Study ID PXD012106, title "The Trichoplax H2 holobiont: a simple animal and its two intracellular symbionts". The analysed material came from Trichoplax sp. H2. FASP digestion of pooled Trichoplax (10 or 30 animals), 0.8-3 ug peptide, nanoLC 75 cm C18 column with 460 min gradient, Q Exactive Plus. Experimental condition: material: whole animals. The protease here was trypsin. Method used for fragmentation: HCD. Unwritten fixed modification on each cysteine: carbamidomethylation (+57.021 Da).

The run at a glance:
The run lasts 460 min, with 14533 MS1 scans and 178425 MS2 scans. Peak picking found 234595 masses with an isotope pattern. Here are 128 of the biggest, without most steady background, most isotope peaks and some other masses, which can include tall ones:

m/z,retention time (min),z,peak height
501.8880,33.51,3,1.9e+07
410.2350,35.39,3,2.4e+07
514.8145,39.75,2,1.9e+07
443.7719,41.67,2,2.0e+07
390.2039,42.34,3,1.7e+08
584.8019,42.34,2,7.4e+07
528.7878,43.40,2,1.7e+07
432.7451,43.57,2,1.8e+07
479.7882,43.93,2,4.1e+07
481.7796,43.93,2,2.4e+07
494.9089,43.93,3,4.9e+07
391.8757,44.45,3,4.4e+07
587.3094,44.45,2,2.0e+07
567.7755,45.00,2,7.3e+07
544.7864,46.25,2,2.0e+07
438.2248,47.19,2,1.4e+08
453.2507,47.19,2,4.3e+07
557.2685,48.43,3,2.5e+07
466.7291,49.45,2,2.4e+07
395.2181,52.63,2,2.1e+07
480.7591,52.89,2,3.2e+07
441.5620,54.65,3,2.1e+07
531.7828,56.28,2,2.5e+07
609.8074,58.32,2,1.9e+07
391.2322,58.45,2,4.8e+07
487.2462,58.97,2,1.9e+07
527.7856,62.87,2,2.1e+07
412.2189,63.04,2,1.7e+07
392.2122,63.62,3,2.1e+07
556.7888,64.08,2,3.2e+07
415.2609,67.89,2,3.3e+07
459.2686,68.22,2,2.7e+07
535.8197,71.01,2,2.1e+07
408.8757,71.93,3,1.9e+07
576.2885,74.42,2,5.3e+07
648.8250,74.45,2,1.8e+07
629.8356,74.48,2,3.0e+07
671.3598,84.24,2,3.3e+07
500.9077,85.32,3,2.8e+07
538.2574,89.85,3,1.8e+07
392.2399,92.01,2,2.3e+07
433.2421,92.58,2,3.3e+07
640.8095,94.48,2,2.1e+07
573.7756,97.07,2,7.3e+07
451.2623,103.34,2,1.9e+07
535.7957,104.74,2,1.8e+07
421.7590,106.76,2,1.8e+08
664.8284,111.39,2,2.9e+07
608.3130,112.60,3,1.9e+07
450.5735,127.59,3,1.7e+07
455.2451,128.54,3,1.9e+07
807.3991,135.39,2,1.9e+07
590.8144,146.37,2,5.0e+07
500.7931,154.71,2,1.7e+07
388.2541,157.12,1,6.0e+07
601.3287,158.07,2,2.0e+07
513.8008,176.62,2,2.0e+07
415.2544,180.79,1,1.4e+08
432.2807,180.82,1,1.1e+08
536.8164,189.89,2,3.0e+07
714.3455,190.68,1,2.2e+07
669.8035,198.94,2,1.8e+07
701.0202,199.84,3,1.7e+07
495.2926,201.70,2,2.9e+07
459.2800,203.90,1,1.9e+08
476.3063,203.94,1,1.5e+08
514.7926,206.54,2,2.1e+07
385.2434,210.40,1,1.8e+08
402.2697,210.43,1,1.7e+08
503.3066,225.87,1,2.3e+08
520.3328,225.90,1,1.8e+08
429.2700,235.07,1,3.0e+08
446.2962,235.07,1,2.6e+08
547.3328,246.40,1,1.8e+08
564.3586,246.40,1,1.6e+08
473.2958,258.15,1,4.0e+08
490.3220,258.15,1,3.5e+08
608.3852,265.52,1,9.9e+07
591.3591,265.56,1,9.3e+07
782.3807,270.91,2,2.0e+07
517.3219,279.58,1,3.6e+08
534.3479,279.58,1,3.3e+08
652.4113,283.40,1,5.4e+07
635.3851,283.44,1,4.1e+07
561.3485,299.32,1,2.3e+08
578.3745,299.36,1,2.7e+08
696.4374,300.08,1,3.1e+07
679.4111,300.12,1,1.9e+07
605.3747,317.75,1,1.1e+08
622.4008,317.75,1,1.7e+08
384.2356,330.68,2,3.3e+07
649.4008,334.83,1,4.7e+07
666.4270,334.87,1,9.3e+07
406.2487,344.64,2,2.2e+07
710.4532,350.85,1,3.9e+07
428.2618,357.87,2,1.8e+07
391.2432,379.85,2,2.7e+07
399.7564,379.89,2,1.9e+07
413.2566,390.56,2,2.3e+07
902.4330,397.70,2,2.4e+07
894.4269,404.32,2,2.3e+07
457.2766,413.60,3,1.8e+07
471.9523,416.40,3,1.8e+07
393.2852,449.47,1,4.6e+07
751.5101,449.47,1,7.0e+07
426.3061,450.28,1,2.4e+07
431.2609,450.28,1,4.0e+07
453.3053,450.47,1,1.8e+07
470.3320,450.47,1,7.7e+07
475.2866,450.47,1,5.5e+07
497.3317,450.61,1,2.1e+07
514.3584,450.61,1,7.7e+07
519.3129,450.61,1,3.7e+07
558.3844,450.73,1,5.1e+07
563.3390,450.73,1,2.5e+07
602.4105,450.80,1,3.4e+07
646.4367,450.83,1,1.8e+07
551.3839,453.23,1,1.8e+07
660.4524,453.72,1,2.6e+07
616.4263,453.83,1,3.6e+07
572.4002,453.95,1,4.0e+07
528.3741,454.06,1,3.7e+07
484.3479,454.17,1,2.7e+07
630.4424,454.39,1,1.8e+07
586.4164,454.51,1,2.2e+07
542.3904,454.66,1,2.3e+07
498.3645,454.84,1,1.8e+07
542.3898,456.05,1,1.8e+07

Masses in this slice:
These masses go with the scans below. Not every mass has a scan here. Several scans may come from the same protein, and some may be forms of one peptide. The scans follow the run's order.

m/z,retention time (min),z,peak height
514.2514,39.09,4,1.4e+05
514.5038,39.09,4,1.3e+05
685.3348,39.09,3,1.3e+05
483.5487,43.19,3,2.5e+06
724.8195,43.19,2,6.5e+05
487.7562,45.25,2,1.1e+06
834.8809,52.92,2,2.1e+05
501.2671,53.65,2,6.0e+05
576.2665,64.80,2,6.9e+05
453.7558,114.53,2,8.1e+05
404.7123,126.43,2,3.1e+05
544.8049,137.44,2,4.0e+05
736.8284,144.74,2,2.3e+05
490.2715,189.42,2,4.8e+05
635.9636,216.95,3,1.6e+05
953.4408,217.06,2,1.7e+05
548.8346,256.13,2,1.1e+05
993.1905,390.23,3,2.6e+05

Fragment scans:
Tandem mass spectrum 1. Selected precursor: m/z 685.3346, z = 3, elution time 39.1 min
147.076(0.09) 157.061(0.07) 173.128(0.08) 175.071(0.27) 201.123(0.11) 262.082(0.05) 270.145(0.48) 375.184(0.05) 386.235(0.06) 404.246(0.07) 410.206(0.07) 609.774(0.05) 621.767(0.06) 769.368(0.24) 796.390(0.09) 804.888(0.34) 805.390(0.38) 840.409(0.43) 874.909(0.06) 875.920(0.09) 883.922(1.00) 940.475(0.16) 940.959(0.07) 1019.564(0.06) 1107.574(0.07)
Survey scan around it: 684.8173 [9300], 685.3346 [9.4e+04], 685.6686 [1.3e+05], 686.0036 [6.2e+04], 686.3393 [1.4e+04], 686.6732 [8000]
Call: SSLSAATSNESTQEEKKEK
Match confidence: 90%
Protein: C2 domain-containing protein (TRIADDRAFT_60419, B3S861, Trichoplax adhaerens)
Ions assigned:
404.246: y3 +KEK
769.368: y13^2
804.888: y14^2 +A
840.409: y15^2 +A
883.922: y16^2 +S
940.475: y17^2 +L
175.071: b2 +SS
375.184: b4 +LS
386.235: y3-H2O
874.909: y16-H2O^2
157.061: b2-H2O
270.145: b3-H2O
147.076: a2
173.128: int SL-CO
201.123: int SL
805.390: y14^2 13C

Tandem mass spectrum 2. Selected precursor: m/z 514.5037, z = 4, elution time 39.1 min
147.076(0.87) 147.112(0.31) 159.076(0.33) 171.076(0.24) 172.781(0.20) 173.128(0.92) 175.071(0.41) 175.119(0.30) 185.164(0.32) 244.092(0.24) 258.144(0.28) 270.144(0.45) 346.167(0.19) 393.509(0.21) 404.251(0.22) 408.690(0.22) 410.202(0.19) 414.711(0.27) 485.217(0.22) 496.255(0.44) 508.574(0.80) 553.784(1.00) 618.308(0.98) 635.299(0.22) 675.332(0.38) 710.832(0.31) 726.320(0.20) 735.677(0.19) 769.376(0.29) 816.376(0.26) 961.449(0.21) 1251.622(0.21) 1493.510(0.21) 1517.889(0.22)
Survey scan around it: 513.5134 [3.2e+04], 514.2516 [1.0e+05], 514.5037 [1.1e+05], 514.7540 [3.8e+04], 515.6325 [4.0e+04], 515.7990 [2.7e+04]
Call: SSLSAATSNESTQEEKKEK isolated at M+1
Match confidence: 90%
Protein: C2 domain-containing protein (TRIADDRAFT_60419, B3S861, Trichoplax adhaerens)
Ions assigned:
147.112: y1 +K
404.251: y3 +KE
553.784: y9^2
675.332: y11^2 +NE
769.376: y13^2 +TS
175.071: b2 +SS
618.308: b7
258.144: y2-H2O
270.144: b3-H2O
147.076: a2
159.076: int SA
244.092: int NE

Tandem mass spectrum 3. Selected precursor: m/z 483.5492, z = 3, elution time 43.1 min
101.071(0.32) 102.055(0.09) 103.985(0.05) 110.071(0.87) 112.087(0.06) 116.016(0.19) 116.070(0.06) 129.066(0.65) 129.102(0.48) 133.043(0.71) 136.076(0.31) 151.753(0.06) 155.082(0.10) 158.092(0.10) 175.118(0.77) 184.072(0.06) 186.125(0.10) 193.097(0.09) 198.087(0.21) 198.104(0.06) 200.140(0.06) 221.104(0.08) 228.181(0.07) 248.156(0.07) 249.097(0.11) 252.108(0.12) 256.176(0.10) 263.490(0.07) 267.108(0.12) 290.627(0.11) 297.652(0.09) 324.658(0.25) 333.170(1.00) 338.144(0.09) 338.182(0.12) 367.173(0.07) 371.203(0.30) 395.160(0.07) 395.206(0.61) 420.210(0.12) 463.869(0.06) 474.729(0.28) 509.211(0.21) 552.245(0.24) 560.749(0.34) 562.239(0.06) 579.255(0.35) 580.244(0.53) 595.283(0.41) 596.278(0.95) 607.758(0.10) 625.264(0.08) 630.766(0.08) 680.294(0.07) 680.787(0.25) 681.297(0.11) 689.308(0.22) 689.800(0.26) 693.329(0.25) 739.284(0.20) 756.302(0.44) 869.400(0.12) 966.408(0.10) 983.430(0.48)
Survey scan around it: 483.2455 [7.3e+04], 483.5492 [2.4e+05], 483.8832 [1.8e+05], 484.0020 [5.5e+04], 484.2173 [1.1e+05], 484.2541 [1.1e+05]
Call: AGAEHNICNSGYR
Match confidence: 99%
Protein: Sarcosine dehydrogenase, mitochondrial (TRIADDRAFT_53512, B3RPF1, Trichoplax adhaerens)
Ions assigned:
175.118: y1 +R
338.182: y2 +Y
395.206: y3 +G
198.104: y3^2
596.278: y5 +NS
756.302: y6 +C
869.400: y7 +I
983.430: y8 +N
560.749: y9^2 +H
625.264: y10^2 +E
689.308: y12^2 +GA
129.066: b2 +AG
580.244: b6
290.627: b6^2
693.329: b7 +I
158.092: y1-NH3
579.255: y5-NH3
739.284: y6-NH3
966.408: y8-NH3
552.245: y9-NH3^2
680.294: y12-H2O^2
680.787: y12-NH3^2
562.239: b6-H2O
101.071: a2
249.097: int EH-H2O
252.108: int HN
267.108: int EH
338.144: int AEH
102.055: imm. E
110.071: imm. H
112.087: imm. R-NH3
133.043: imm. C(cam)
136.076: imm. Y

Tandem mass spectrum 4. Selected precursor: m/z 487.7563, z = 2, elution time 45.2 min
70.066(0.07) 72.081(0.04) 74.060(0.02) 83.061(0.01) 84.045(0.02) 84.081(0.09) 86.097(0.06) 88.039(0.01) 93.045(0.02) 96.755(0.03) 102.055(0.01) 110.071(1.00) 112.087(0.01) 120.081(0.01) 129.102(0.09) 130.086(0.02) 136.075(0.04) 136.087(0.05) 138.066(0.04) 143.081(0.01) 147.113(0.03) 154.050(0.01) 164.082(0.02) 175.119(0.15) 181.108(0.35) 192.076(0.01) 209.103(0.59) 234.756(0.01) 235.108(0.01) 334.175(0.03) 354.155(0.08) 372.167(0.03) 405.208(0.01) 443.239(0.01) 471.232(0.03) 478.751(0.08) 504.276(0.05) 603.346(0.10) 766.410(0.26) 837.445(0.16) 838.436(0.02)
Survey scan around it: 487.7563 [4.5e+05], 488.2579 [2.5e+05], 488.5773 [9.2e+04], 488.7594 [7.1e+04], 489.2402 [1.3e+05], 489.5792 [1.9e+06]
Call: HAYVVTER
Match confidence: 99%
Protein: Sarcosine dehydrogenase, mitochondrial (TRIADDRAFT_53512, B3RPF1, Trichoplax adhaerens)
Ions assigned:
175.119: y1 +R
405.208: y3 +TE
504.276: y4 +V
603.346: y5 +V
766.410: y6 +Y
837.445: y7 +A
209.103: b2 +HA
372.167: b3 +Y
471.232: b4 +V
354.155: b3-H2O
181.108: a2
443.239: a4
478.751: precursor-H2O^2
235.108: int AY
334.175: int AYV
72.081: imm. V
74.060: imm. T
84.045: imm. E-H2O
102.055: imm. E
110.071: imm. H
112.087: imm. R-NH3
136.075: imm. Y

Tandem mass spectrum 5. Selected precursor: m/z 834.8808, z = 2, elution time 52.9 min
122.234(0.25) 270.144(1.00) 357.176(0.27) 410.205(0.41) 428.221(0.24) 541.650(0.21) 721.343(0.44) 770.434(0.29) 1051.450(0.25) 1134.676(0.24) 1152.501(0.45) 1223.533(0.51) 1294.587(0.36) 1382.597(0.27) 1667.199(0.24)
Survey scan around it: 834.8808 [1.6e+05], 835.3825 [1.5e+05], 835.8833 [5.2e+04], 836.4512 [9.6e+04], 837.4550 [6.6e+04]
Call: SSLSAATSNESTQEEK
Match confidence: 90%
Protein: C2 domain-containing protein (TRIADDRAFT_60419, B3S861, Trichoplax adhaerens)
Ions assigned:
721.343: y6
1051.450: y9 +SNE
1152.501: y10 +T
1223.533: y11 +A
1294.587: y12 +A
270.144: b3-H2O
357.176: b4-H2O
428.221: b5-H2O

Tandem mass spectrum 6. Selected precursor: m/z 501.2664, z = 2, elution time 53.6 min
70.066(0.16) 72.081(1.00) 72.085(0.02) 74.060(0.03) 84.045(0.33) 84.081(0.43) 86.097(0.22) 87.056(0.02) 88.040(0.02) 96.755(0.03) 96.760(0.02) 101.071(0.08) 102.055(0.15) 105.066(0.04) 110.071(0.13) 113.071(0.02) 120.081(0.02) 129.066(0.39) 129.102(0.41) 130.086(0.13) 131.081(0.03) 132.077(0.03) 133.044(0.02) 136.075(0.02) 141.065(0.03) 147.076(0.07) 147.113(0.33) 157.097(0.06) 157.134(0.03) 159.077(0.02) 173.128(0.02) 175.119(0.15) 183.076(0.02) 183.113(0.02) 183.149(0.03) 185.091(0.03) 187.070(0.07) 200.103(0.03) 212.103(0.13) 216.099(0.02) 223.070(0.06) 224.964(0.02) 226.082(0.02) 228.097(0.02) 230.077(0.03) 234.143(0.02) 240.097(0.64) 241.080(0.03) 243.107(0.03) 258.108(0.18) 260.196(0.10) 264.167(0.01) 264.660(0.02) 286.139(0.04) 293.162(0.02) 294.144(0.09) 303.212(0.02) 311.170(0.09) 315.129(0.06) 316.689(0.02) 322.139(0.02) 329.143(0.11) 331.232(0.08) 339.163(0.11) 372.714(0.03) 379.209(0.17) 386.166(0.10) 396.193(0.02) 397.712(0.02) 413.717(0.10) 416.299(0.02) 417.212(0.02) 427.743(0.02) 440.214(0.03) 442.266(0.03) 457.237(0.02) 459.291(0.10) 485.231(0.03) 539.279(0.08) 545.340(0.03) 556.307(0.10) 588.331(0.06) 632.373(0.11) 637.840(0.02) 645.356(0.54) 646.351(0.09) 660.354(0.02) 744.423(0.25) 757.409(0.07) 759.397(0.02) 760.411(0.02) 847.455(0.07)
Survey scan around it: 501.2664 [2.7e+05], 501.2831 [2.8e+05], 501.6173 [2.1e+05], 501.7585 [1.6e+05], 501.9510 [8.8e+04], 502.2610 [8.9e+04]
Call: EQVGEQAIK
Match confidence: 99%
Protein: Sarcosine dehydrogenase, mitochondrial (TRIADDRAFT_53512, B3RPF1, Trichoplax adhaerens)
Ions assigned:
147.113: y1 +K
260.196: y2 +I
331.232: y3 +A
459.291: y4 +Q
588.331: y5 +E
645.356: y6 +G
744.423: y7 +V
372.714: y7^2
258.108: b2 +EQ
129.102: y1-H2O
130.086: y1-NH3
442.266: y4-NH3
427.743: y8-H2O^2
240.097: b2-H2O
241.080: b2-NH3
339.163: b3-H2O
102.055: a1
157.097: int VG
159.077: int GE-CO
187.070: int GE
200.103: int QA
286.139: int VGE
315.129: int GEQ
329.143: int EQA
386.166: int GEQA
72.081: imm. V
84.045: imm. E-H2O
84.081: imm. K-NH3
86.097: imm. L/I
101.071: imm. Q

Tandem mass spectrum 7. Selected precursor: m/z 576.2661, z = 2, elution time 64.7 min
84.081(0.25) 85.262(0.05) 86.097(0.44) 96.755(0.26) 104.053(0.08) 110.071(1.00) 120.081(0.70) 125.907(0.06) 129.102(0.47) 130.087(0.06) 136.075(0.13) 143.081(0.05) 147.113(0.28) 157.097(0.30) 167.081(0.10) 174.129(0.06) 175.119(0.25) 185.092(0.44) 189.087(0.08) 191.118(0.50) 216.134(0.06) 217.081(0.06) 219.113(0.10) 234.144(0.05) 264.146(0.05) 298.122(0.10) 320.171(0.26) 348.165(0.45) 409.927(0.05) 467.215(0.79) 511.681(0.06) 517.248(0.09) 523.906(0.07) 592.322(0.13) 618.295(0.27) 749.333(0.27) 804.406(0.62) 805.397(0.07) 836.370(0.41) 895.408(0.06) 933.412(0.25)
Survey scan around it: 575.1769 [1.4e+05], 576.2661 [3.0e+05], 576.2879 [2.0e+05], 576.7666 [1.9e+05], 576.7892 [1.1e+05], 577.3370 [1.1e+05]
Call: FAPSMTNNNR
Match confidence: 99%
Protein: Sarcosine dehydrogenase, mitochondrial (TRIADDRAFT_53512, B3RPF1, Trichoplax adhaerens)
Ions assigned:
175.119: y1 +R
517.248: y4 +NNN
618.295: y5 +T
836.370: y7 +SM
933.412: y8 +P
467.215: y8^2
219.113: b2 +FA
749.333: b7
191.118: a2
104.053: imm. M
120.081: imm. F

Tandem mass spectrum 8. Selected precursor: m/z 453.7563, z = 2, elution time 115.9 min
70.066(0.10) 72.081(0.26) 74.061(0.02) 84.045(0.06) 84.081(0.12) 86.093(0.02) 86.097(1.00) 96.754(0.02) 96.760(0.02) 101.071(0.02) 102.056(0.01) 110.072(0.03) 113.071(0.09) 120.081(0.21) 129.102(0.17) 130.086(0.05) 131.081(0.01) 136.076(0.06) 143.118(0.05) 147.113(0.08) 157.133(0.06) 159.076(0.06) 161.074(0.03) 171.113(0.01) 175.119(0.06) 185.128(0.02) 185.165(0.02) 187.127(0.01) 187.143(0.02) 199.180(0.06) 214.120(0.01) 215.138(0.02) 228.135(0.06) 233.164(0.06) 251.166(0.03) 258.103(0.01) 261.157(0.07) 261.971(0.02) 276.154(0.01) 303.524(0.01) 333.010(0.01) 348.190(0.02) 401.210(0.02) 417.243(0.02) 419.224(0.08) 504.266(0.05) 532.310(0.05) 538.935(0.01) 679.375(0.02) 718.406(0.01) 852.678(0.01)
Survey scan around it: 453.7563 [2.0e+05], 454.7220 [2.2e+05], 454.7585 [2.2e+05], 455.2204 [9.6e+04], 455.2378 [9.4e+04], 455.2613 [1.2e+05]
Call: GGLFIASNK
Match confidence: 99%
Protein: Sarcosine dehydrogenase, mitochondrial (TRIADDRAFT_53512, B3RPF1, Trichoplax adhaerens)
Ions assigned:
147.113: y1 +K
261.157: y2 +N
348.190: y3 +S
419.224: y4 +A
532.310: y5 +I
679.375: y6 +F
228.135: b3 +GGL
129.102: y1-H2O
130.086: y1-NH3
401.210: y4-H2O
131.081: int AS-CO
143.118: int GL-CO
157.133: int IA-CO
159.076: int AS
171.113: int GL
185.128: int IA
84.081: imm. K-NH3
86.097: imm. L/I
120.081: imm. F

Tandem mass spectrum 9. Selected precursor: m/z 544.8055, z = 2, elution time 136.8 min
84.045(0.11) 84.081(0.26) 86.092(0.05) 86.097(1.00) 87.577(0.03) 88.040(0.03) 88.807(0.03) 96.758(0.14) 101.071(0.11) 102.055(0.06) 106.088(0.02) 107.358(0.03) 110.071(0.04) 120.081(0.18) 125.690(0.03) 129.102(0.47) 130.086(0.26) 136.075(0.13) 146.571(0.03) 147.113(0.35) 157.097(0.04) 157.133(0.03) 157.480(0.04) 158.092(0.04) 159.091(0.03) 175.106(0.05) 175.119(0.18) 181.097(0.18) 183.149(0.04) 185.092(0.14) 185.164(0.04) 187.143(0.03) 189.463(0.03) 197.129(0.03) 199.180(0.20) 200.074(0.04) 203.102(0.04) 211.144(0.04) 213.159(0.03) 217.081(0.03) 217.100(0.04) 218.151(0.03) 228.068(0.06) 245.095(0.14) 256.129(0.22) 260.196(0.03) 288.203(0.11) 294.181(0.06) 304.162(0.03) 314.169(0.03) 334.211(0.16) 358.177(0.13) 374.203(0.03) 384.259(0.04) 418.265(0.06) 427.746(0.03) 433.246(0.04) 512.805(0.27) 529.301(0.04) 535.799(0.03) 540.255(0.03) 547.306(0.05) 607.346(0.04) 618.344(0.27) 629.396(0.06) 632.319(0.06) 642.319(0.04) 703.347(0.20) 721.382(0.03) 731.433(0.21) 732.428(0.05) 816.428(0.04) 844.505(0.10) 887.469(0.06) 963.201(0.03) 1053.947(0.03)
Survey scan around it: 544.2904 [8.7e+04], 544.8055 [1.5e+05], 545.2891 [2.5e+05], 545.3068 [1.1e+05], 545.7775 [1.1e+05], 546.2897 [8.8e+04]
Call: M[Oxidation]PILAETGIK
Match confidence: 99%
Protein: Sarcosine dehydrogenase, mitochondrial (TRIADDRAFT_53512, B3RPF1, Trichoplax adhaerens)
Ions assigned:
147.113: y1 +K
260.196: y2 +I
418.265: y4 +TG
547.306: y5 +E
618.344: y6 +A
731.433: y7 +L
844.505: y8 +I
245.095: b2 +M[Oxidation]P
358.177: b3 +I
129.102: y1-H2O
130.086: y1-NH3
529.301: y5-H2O
181.097: b2-CH4SO
294.181: b3-CH4SO
607.346: b6-CH4SO
217.100: a2
512.805: precursor-CH4SO^2
535.799: precursor-H2O^2
314.169: int LAE
84.045: imm. E-H2O
84.081: imm. K-NH3
86.097: imm. L/I
102.055: imm. E

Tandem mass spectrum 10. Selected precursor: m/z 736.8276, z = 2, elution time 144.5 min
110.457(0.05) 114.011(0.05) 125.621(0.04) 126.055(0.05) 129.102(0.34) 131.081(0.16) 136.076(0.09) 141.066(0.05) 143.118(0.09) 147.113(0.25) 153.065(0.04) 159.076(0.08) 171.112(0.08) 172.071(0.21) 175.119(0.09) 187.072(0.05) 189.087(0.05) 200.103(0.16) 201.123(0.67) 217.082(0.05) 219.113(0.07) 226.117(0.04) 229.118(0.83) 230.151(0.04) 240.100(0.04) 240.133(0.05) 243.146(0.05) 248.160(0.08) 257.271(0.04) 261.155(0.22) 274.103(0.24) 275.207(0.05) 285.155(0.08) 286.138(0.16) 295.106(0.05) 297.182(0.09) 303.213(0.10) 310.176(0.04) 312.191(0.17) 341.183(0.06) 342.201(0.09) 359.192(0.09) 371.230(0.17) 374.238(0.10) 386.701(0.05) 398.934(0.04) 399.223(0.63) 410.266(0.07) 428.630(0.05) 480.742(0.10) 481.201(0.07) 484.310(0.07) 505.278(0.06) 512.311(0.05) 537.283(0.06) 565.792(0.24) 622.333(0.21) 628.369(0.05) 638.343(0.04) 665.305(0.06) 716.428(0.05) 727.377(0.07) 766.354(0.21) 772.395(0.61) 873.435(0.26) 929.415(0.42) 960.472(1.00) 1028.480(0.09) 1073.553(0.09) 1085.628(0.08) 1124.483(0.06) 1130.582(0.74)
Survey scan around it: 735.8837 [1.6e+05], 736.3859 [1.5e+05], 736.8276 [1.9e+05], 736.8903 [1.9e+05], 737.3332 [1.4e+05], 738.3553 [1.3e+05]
Call: ADGNSVYTCMLNK
Match confidence: 90%
Protein: Sarcosine dehydrogenase, mitochondrial (TRIADDRAFT_53512, B3RPF1, Trichoplax adhaerens)
Ions assigned:
147.113: y1 +K
261.155: y2 +N
374.238: y3 +L
505.278: y4 +M
665.305: y5 +C
766.354: y6 +T
929.415: y7 +Y
1028.480: y8 +V
187.072: b2 +AD
129.102: y1-H2O
243.146: y2-H2O
159.076: a2
136.076: imm. Y

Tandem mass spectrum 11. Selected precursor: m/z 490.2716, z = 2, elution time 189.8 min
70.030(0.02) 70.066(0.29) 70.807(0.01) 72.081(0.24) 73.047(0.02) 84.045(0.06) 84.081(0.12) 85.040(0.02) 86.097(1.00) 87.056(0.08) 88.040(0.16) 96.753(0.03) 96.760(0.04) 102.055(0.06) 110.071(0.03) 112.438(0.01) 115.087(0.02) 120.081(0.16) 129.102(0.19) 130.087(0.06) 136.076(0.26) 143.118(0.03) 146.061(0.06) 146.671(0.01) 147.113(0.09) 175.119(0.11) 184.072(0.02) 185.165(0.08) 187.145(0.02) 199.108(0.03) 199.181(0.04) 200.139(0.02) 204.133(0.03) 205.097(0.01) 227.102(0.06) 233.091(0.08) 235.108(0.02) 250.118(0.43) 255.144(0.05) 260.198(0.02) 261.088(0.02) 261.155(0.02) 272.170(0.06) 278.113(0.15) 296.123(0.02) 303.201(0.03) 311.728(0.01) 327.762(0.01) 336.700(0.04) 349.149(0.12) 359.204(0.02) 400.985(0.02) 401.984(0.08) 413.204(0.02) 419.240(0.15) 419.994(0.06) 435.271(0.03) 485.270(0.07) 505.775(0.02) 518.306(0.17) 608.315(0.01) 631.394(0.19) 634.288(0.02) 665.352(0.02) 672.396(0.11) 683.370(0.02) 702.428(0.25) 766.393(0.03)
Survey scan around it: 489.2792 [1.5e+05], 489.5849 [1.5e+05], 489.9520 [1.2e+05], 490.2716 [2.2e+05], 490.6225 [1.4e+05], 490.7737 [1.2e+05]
Call: NYALVFPR
Match confidence: 99%
Protein: Sarcosine dehydrogenase, mitochondrial (TRIADDRAFT_53512, B3RPF1, Trichoplax adhaerens)
Ions assigned:
175.119: y1 +R
272.170: y2 +P
419.240: y3 +F
518.306: y4 +V
631.394: y5 +L
702.428: y6 +A
278.113: b2 +NY
349.149: b3 +A
255.144: y2-NH3
261.088: b2-NH3
87.056: a1
250.118: a2
235.108: int YA
70.066: imm. P
72.081: imm. V
86.097: imm. L/I
120.081: imm. F
136.076: imm. Y

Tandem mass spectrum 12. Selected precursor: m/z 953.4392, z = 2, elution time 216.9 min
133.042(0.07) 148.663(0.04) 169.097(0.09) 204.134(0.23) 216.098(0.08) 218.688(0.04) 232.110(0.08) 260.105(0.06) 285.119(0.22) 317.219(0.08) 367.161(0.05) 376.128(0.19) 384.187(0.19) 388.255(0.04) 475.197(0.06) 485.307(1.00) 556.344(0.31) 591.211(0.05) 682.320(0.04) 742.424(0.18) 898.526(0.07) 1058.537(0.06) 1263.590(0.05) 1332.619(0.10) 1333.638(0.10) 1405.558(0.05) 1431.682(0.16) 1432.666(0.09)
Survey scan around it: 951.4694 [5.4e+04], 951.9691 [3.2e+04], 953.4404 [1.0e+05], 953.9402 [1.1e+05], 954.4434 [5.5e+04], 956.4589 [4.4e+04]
Call: TNCVVNCCGVWAPALGK
Match confidence: 99%
Protein: Sarcosine dehydrogenase, mitochondrial (TRIADDRAFT_53512, B3RPF1, Trichoplax adhaerens)
Ions assigned:
204.134: y2 +GK
317.219: y3 +L
388.255: y4 +A
485.307: y5 +P
556.344: y6 +A
742.424: y7 +W
1058.537: y10 +CGV
1332.619: y12 +NC
1431.682: y13 +V
216.098: b2 +TN
376.128: b3 +C
475.197: b4 +V
169.097: int AP
232.110: int CV-CO
260.105: int CV
133.042: imm. C(cam)

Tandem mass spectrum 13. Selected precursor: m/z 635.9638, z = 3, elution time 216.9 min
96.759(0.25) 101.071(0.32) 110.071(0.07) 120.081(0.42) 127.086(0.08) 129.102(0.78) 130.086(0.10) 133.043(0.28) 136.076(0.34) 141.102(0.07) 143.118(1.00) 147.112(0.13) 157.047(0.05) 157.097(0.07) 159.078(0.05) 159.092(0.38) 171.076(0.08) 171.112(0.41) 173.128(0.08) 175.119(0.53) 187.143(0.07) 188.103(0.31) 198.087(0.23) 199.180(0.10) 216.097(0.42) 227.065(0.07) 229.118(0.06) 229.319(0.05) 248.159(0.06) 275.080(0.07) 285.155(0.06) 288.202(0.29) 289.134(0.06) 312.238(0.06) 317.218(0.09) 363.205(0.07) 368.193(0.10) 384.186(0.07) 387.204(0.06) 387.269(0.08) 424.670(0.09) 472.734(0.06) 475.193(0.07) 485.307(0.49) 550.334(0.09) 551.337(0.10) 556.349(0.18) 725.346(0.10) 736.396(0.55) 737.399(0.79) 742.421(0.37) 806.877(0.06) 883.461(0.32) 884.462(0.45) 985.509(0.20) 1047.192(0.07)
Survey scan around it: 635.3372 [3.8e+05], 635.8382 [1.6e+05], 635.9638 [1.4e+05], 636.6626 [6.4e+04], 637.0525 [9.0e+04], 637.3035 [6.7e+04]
The same neutral mass as scan 12, at another charge and at about the same time. Recurring here: that scan's b2, b4, y3, y5, y6 and y7.
Call: TNCVVNCCGVWAPALGK
Match confidence: 90%
Protein: Sarcosine dehydrogenase, mitochondrial (TRIADDRAFT_53512, B3RPF1, Trichoplax adhaerens)
Ions assigned:
147.112: y1 +K
317.218: y3 +LG
485.307: y5 +PA
556.349: y6 +A
742.421: y7 +W
216.097: b2 +TN
475.193: b4 +CV
129.102: y1-H2O
130.086: y1-NH3
363.205: y7-NH3^2
198.087: b2-H2O
188.103: a2
133.043: imm. C(cam)
159.092: imm. W
Probably co-isolated: GLNTFGEYVIR, charge 2, m/z 634.83; its peaks: b2 171.112, y1 175.119, b3 285.155, y2 288.202, y3 387.269, y4 550.334, y6 736.396, y7 883.461

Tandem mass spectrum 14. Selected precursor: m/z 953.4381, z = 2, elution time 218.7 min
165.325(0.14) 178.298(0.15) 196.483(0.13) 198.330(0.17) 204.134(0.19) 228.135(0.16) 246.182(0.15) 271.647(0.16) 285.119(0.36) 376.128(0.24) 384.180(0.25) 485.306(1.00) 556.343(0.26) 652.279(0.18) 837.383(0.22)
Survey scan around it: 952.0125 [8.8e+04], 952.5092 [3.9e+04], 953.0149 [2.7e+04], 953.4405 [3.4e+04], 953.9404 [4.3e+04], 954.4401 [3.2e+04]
The same precursor as scan 12, but 2 min later. The peaks in common include scan 12's b3, y2, y5 and y6.
Call: TNCVVNCCGVWAPALGK
Match confidence: 90%
Protein: Sarcosine dehydrogenase, mitochondrial (TRIADDRAFT_53512, B3RPF1, Trichoplax adhaerens)
Ions assigned:
204.134: y2 +GK
485.306: y5 +PAL
556.343: y6 +A
376.128: b3 +TNC
837.383: y15-NH3^2

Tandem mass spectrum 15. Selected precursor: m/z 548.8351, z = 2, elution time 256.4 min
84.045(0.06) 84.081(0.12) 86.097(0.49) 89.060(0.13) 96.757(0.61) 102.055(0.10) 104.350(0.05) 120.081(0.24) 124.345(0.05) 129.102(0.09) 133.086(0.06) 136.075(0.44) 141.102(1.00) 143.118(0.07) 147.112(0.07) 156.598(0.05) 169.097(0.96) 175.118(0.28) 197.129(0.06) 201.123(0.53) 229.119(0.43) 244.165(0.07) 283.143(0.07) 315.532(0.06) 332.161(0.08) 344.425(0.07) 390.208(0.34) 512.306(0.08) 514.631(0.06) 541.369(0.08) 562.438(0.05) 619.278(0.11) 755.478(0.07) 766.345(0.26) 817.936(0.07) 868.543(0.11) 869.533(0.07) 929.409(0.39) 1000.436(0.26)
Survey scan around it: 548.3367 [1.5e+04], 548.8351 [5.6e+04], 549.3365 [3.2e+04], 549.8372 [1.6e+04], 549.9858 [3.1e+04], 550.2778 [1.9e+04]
Call: VELDVLALPK
Match confidence: 99%
Protein: C2 domain-containing protein (TRIADDRAFT_60419, B3S861, Trichoplax adhaerens)
Ions assigned:
147.112: y1 +K
244.165: y2 +P
541.369: y5 +LAL
755.478: y7 +DV
868.543: y8 +L
229.119: b2 +VE
129.102: y1-H2O
201.123: a2
84.045: imm. E-H2O
84.081: imm. K-NH3
86.097: imm. L/I
102.055: imm. E

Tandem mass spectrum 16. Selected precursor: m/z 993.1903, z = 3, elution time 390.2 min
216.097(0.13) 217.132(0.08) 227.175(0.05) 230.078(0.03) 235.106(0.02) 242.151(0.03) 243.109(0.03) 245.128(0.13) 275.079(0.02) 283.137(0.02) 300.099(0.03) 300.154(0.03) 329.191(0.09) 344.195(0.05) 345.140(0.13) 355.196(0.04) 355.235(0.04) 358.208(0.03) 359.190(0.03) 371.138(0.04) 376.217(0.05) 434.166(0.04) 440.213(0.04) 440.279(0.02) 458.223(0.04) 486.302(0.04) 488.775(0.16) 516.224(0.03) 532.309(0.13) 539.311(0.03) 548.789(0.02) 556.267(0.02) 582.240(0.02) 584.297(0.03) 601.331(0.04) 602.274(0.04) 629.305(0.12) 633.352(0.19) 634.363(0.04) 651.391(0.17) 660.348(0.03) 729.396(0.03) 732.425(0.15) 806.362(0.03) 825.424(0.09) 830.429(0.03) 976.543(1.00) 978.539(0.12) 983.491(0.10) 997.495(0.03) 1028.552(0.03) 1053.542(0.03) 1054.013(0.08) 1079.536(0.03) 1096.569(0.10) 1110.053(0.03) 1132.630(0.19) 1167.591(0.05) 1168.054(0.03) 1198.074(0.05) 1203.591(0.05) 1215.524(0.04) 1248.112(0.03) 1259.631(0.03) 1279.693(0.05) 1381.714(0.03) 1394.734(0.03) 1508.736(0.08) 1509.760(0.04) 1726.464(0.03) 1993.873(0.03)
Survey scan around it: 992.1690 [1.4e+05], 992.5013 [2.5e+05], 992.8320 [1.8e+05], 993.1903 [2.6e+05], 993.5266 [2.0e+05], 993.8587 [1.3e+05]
Call: IIQNCPVTGIATSINDFGVPFVTGVQTK isolated at M+1
Match confidence: 95%
Other possibilities: IIQNCPVTGIATSIN[Deamidated]DFGVPFVTGVQTK (5%)
The 1 Da shift has two readings: isotope or deamidation.
Protein: Sarcosine dehydrogenase, mitochondrial (TRIADDRAFT_53512, B3RPF1, Trichoplax adhaerens)
Ions assigned under the best match:
376.217: y3 +QTK
532.309: y5 +GV
633.352: y6 +T
732.425: y7 +V
976.543: y9 +PF
488.775: y9^2
1132.630: y11 +GV
1279.693: y12 +F
1394.734: y13 +D
227.175: b2 +II
355.235: b3 +Q
629.305: b5 +NC
825.424: b7 +PV
983.491: b9 +TG
1096.569: b10 +I
358.208: y3-H2O
359.190: y3-NH3
1079.536: b10-NH3
217.132: int PF-CO
230.078: int ND
242.151: int IQ
243.109: int QN
245.128: int PF
275.079: int NC
344.195: int VPF
355.196: int PVTG
434.166: int NDFG
516.224: int IQNC
601.331: int PFVTGV

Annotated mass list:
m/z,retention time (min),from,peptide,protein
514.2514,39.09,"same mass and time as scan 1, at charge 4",SSLSAATSNESTQEEKKEK,C2 domain-containing protein (B3S861)
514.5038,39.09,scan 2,SSLSAATSNESTQEEKKEK isolated at M+1,C2 domain-containing protein (B3S861)
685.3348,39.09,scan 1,SSLSAATSNESTQEEKKEK,C2 domain-containing protein (B3S861)
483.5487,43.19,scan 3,AGAEHNICNSGYR,"Sarcosine dehydrogenase, mitochondrial (B3RPF1)"
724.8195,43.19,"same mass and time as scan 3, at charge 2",AGAEHNICNSGYR,"Sarcosine dehydrogenase, mitochondrial (B3RPF1)"
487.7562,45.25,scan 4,HAYVVTER,"Sarcosine dehydrogenase, mitochondrial (B3RPF1)"
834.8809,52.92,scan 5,SSLSAATSNESTQEEK,C2 domain-containing protein (B3S861)
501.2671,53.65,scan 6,EQVGEQAIK,"Sarcosine dehydrogenase, mitochondrial (B3RPF1)"
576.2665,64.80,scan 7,FAPSMTNNNR,"Sarcosine dehydrogenase, mitochondrial (B3RPF1)"
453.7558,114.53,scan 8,GGLFIASNK,"Sarcosine dehydrogenase, mitochondrial (B3RPF1)"
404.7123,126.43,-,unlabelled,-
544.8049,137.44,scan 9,M[Oxidation]PILAETGIK,"Sarcosine dehydrogenase, mitochondrial (B3RPF1)"
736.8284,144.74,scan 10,ADGNSVYTCMLNK,"Sarcosine dehydrogenase, mitochondrial (B3RPF1)"
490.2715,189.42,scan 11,NYALVFPR,"Sarcosine dehydrogenase, mitochondrial (B3RPF1)"
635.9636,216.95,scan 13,TNCVVNCCGVWAPALGK,"Sarcosine dehydrogenase, mitochondrial (B3RPF1)"
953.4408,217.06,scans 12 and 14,TNCVVNCCGVWAPALGK,"Sarcosine dehydrogenase, mitochondrial (B3RPF1)"
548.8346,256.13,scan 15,VELDVLALPK,C2 domain-containing protein (B3S861)
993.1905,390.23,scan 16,IIQNCPVTGIATSINDFGVPFVTGVQTK isolated at M+1,"Sarcosine dehydrogenase, mitochondrial (B3RPF1)"

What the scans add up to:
- Scans 1, 2, 5 and 15: 3 peptides of C2 domain-containing protein (TRIADDRAFT_60419, B3S861, Trichoplax adhaerens). These scans cover residues 40-58 and 319-328 of its 763 residues.
- Scans 3, 4, 6, 7, 8, 9, 10, 11, 12, 13, 14 and 16: 10 peptides of Sarcosine dehydrogenase, mitochondrial (TRIADDRAFT_53512, B3RPF1, Trichoplax adhaerens). These scans cover residues 118-126, 215-223, 295-322, 328-344, 357-364, 431-440, 508-517, 530-537, 665-677 and 818-830 of its 983 residues.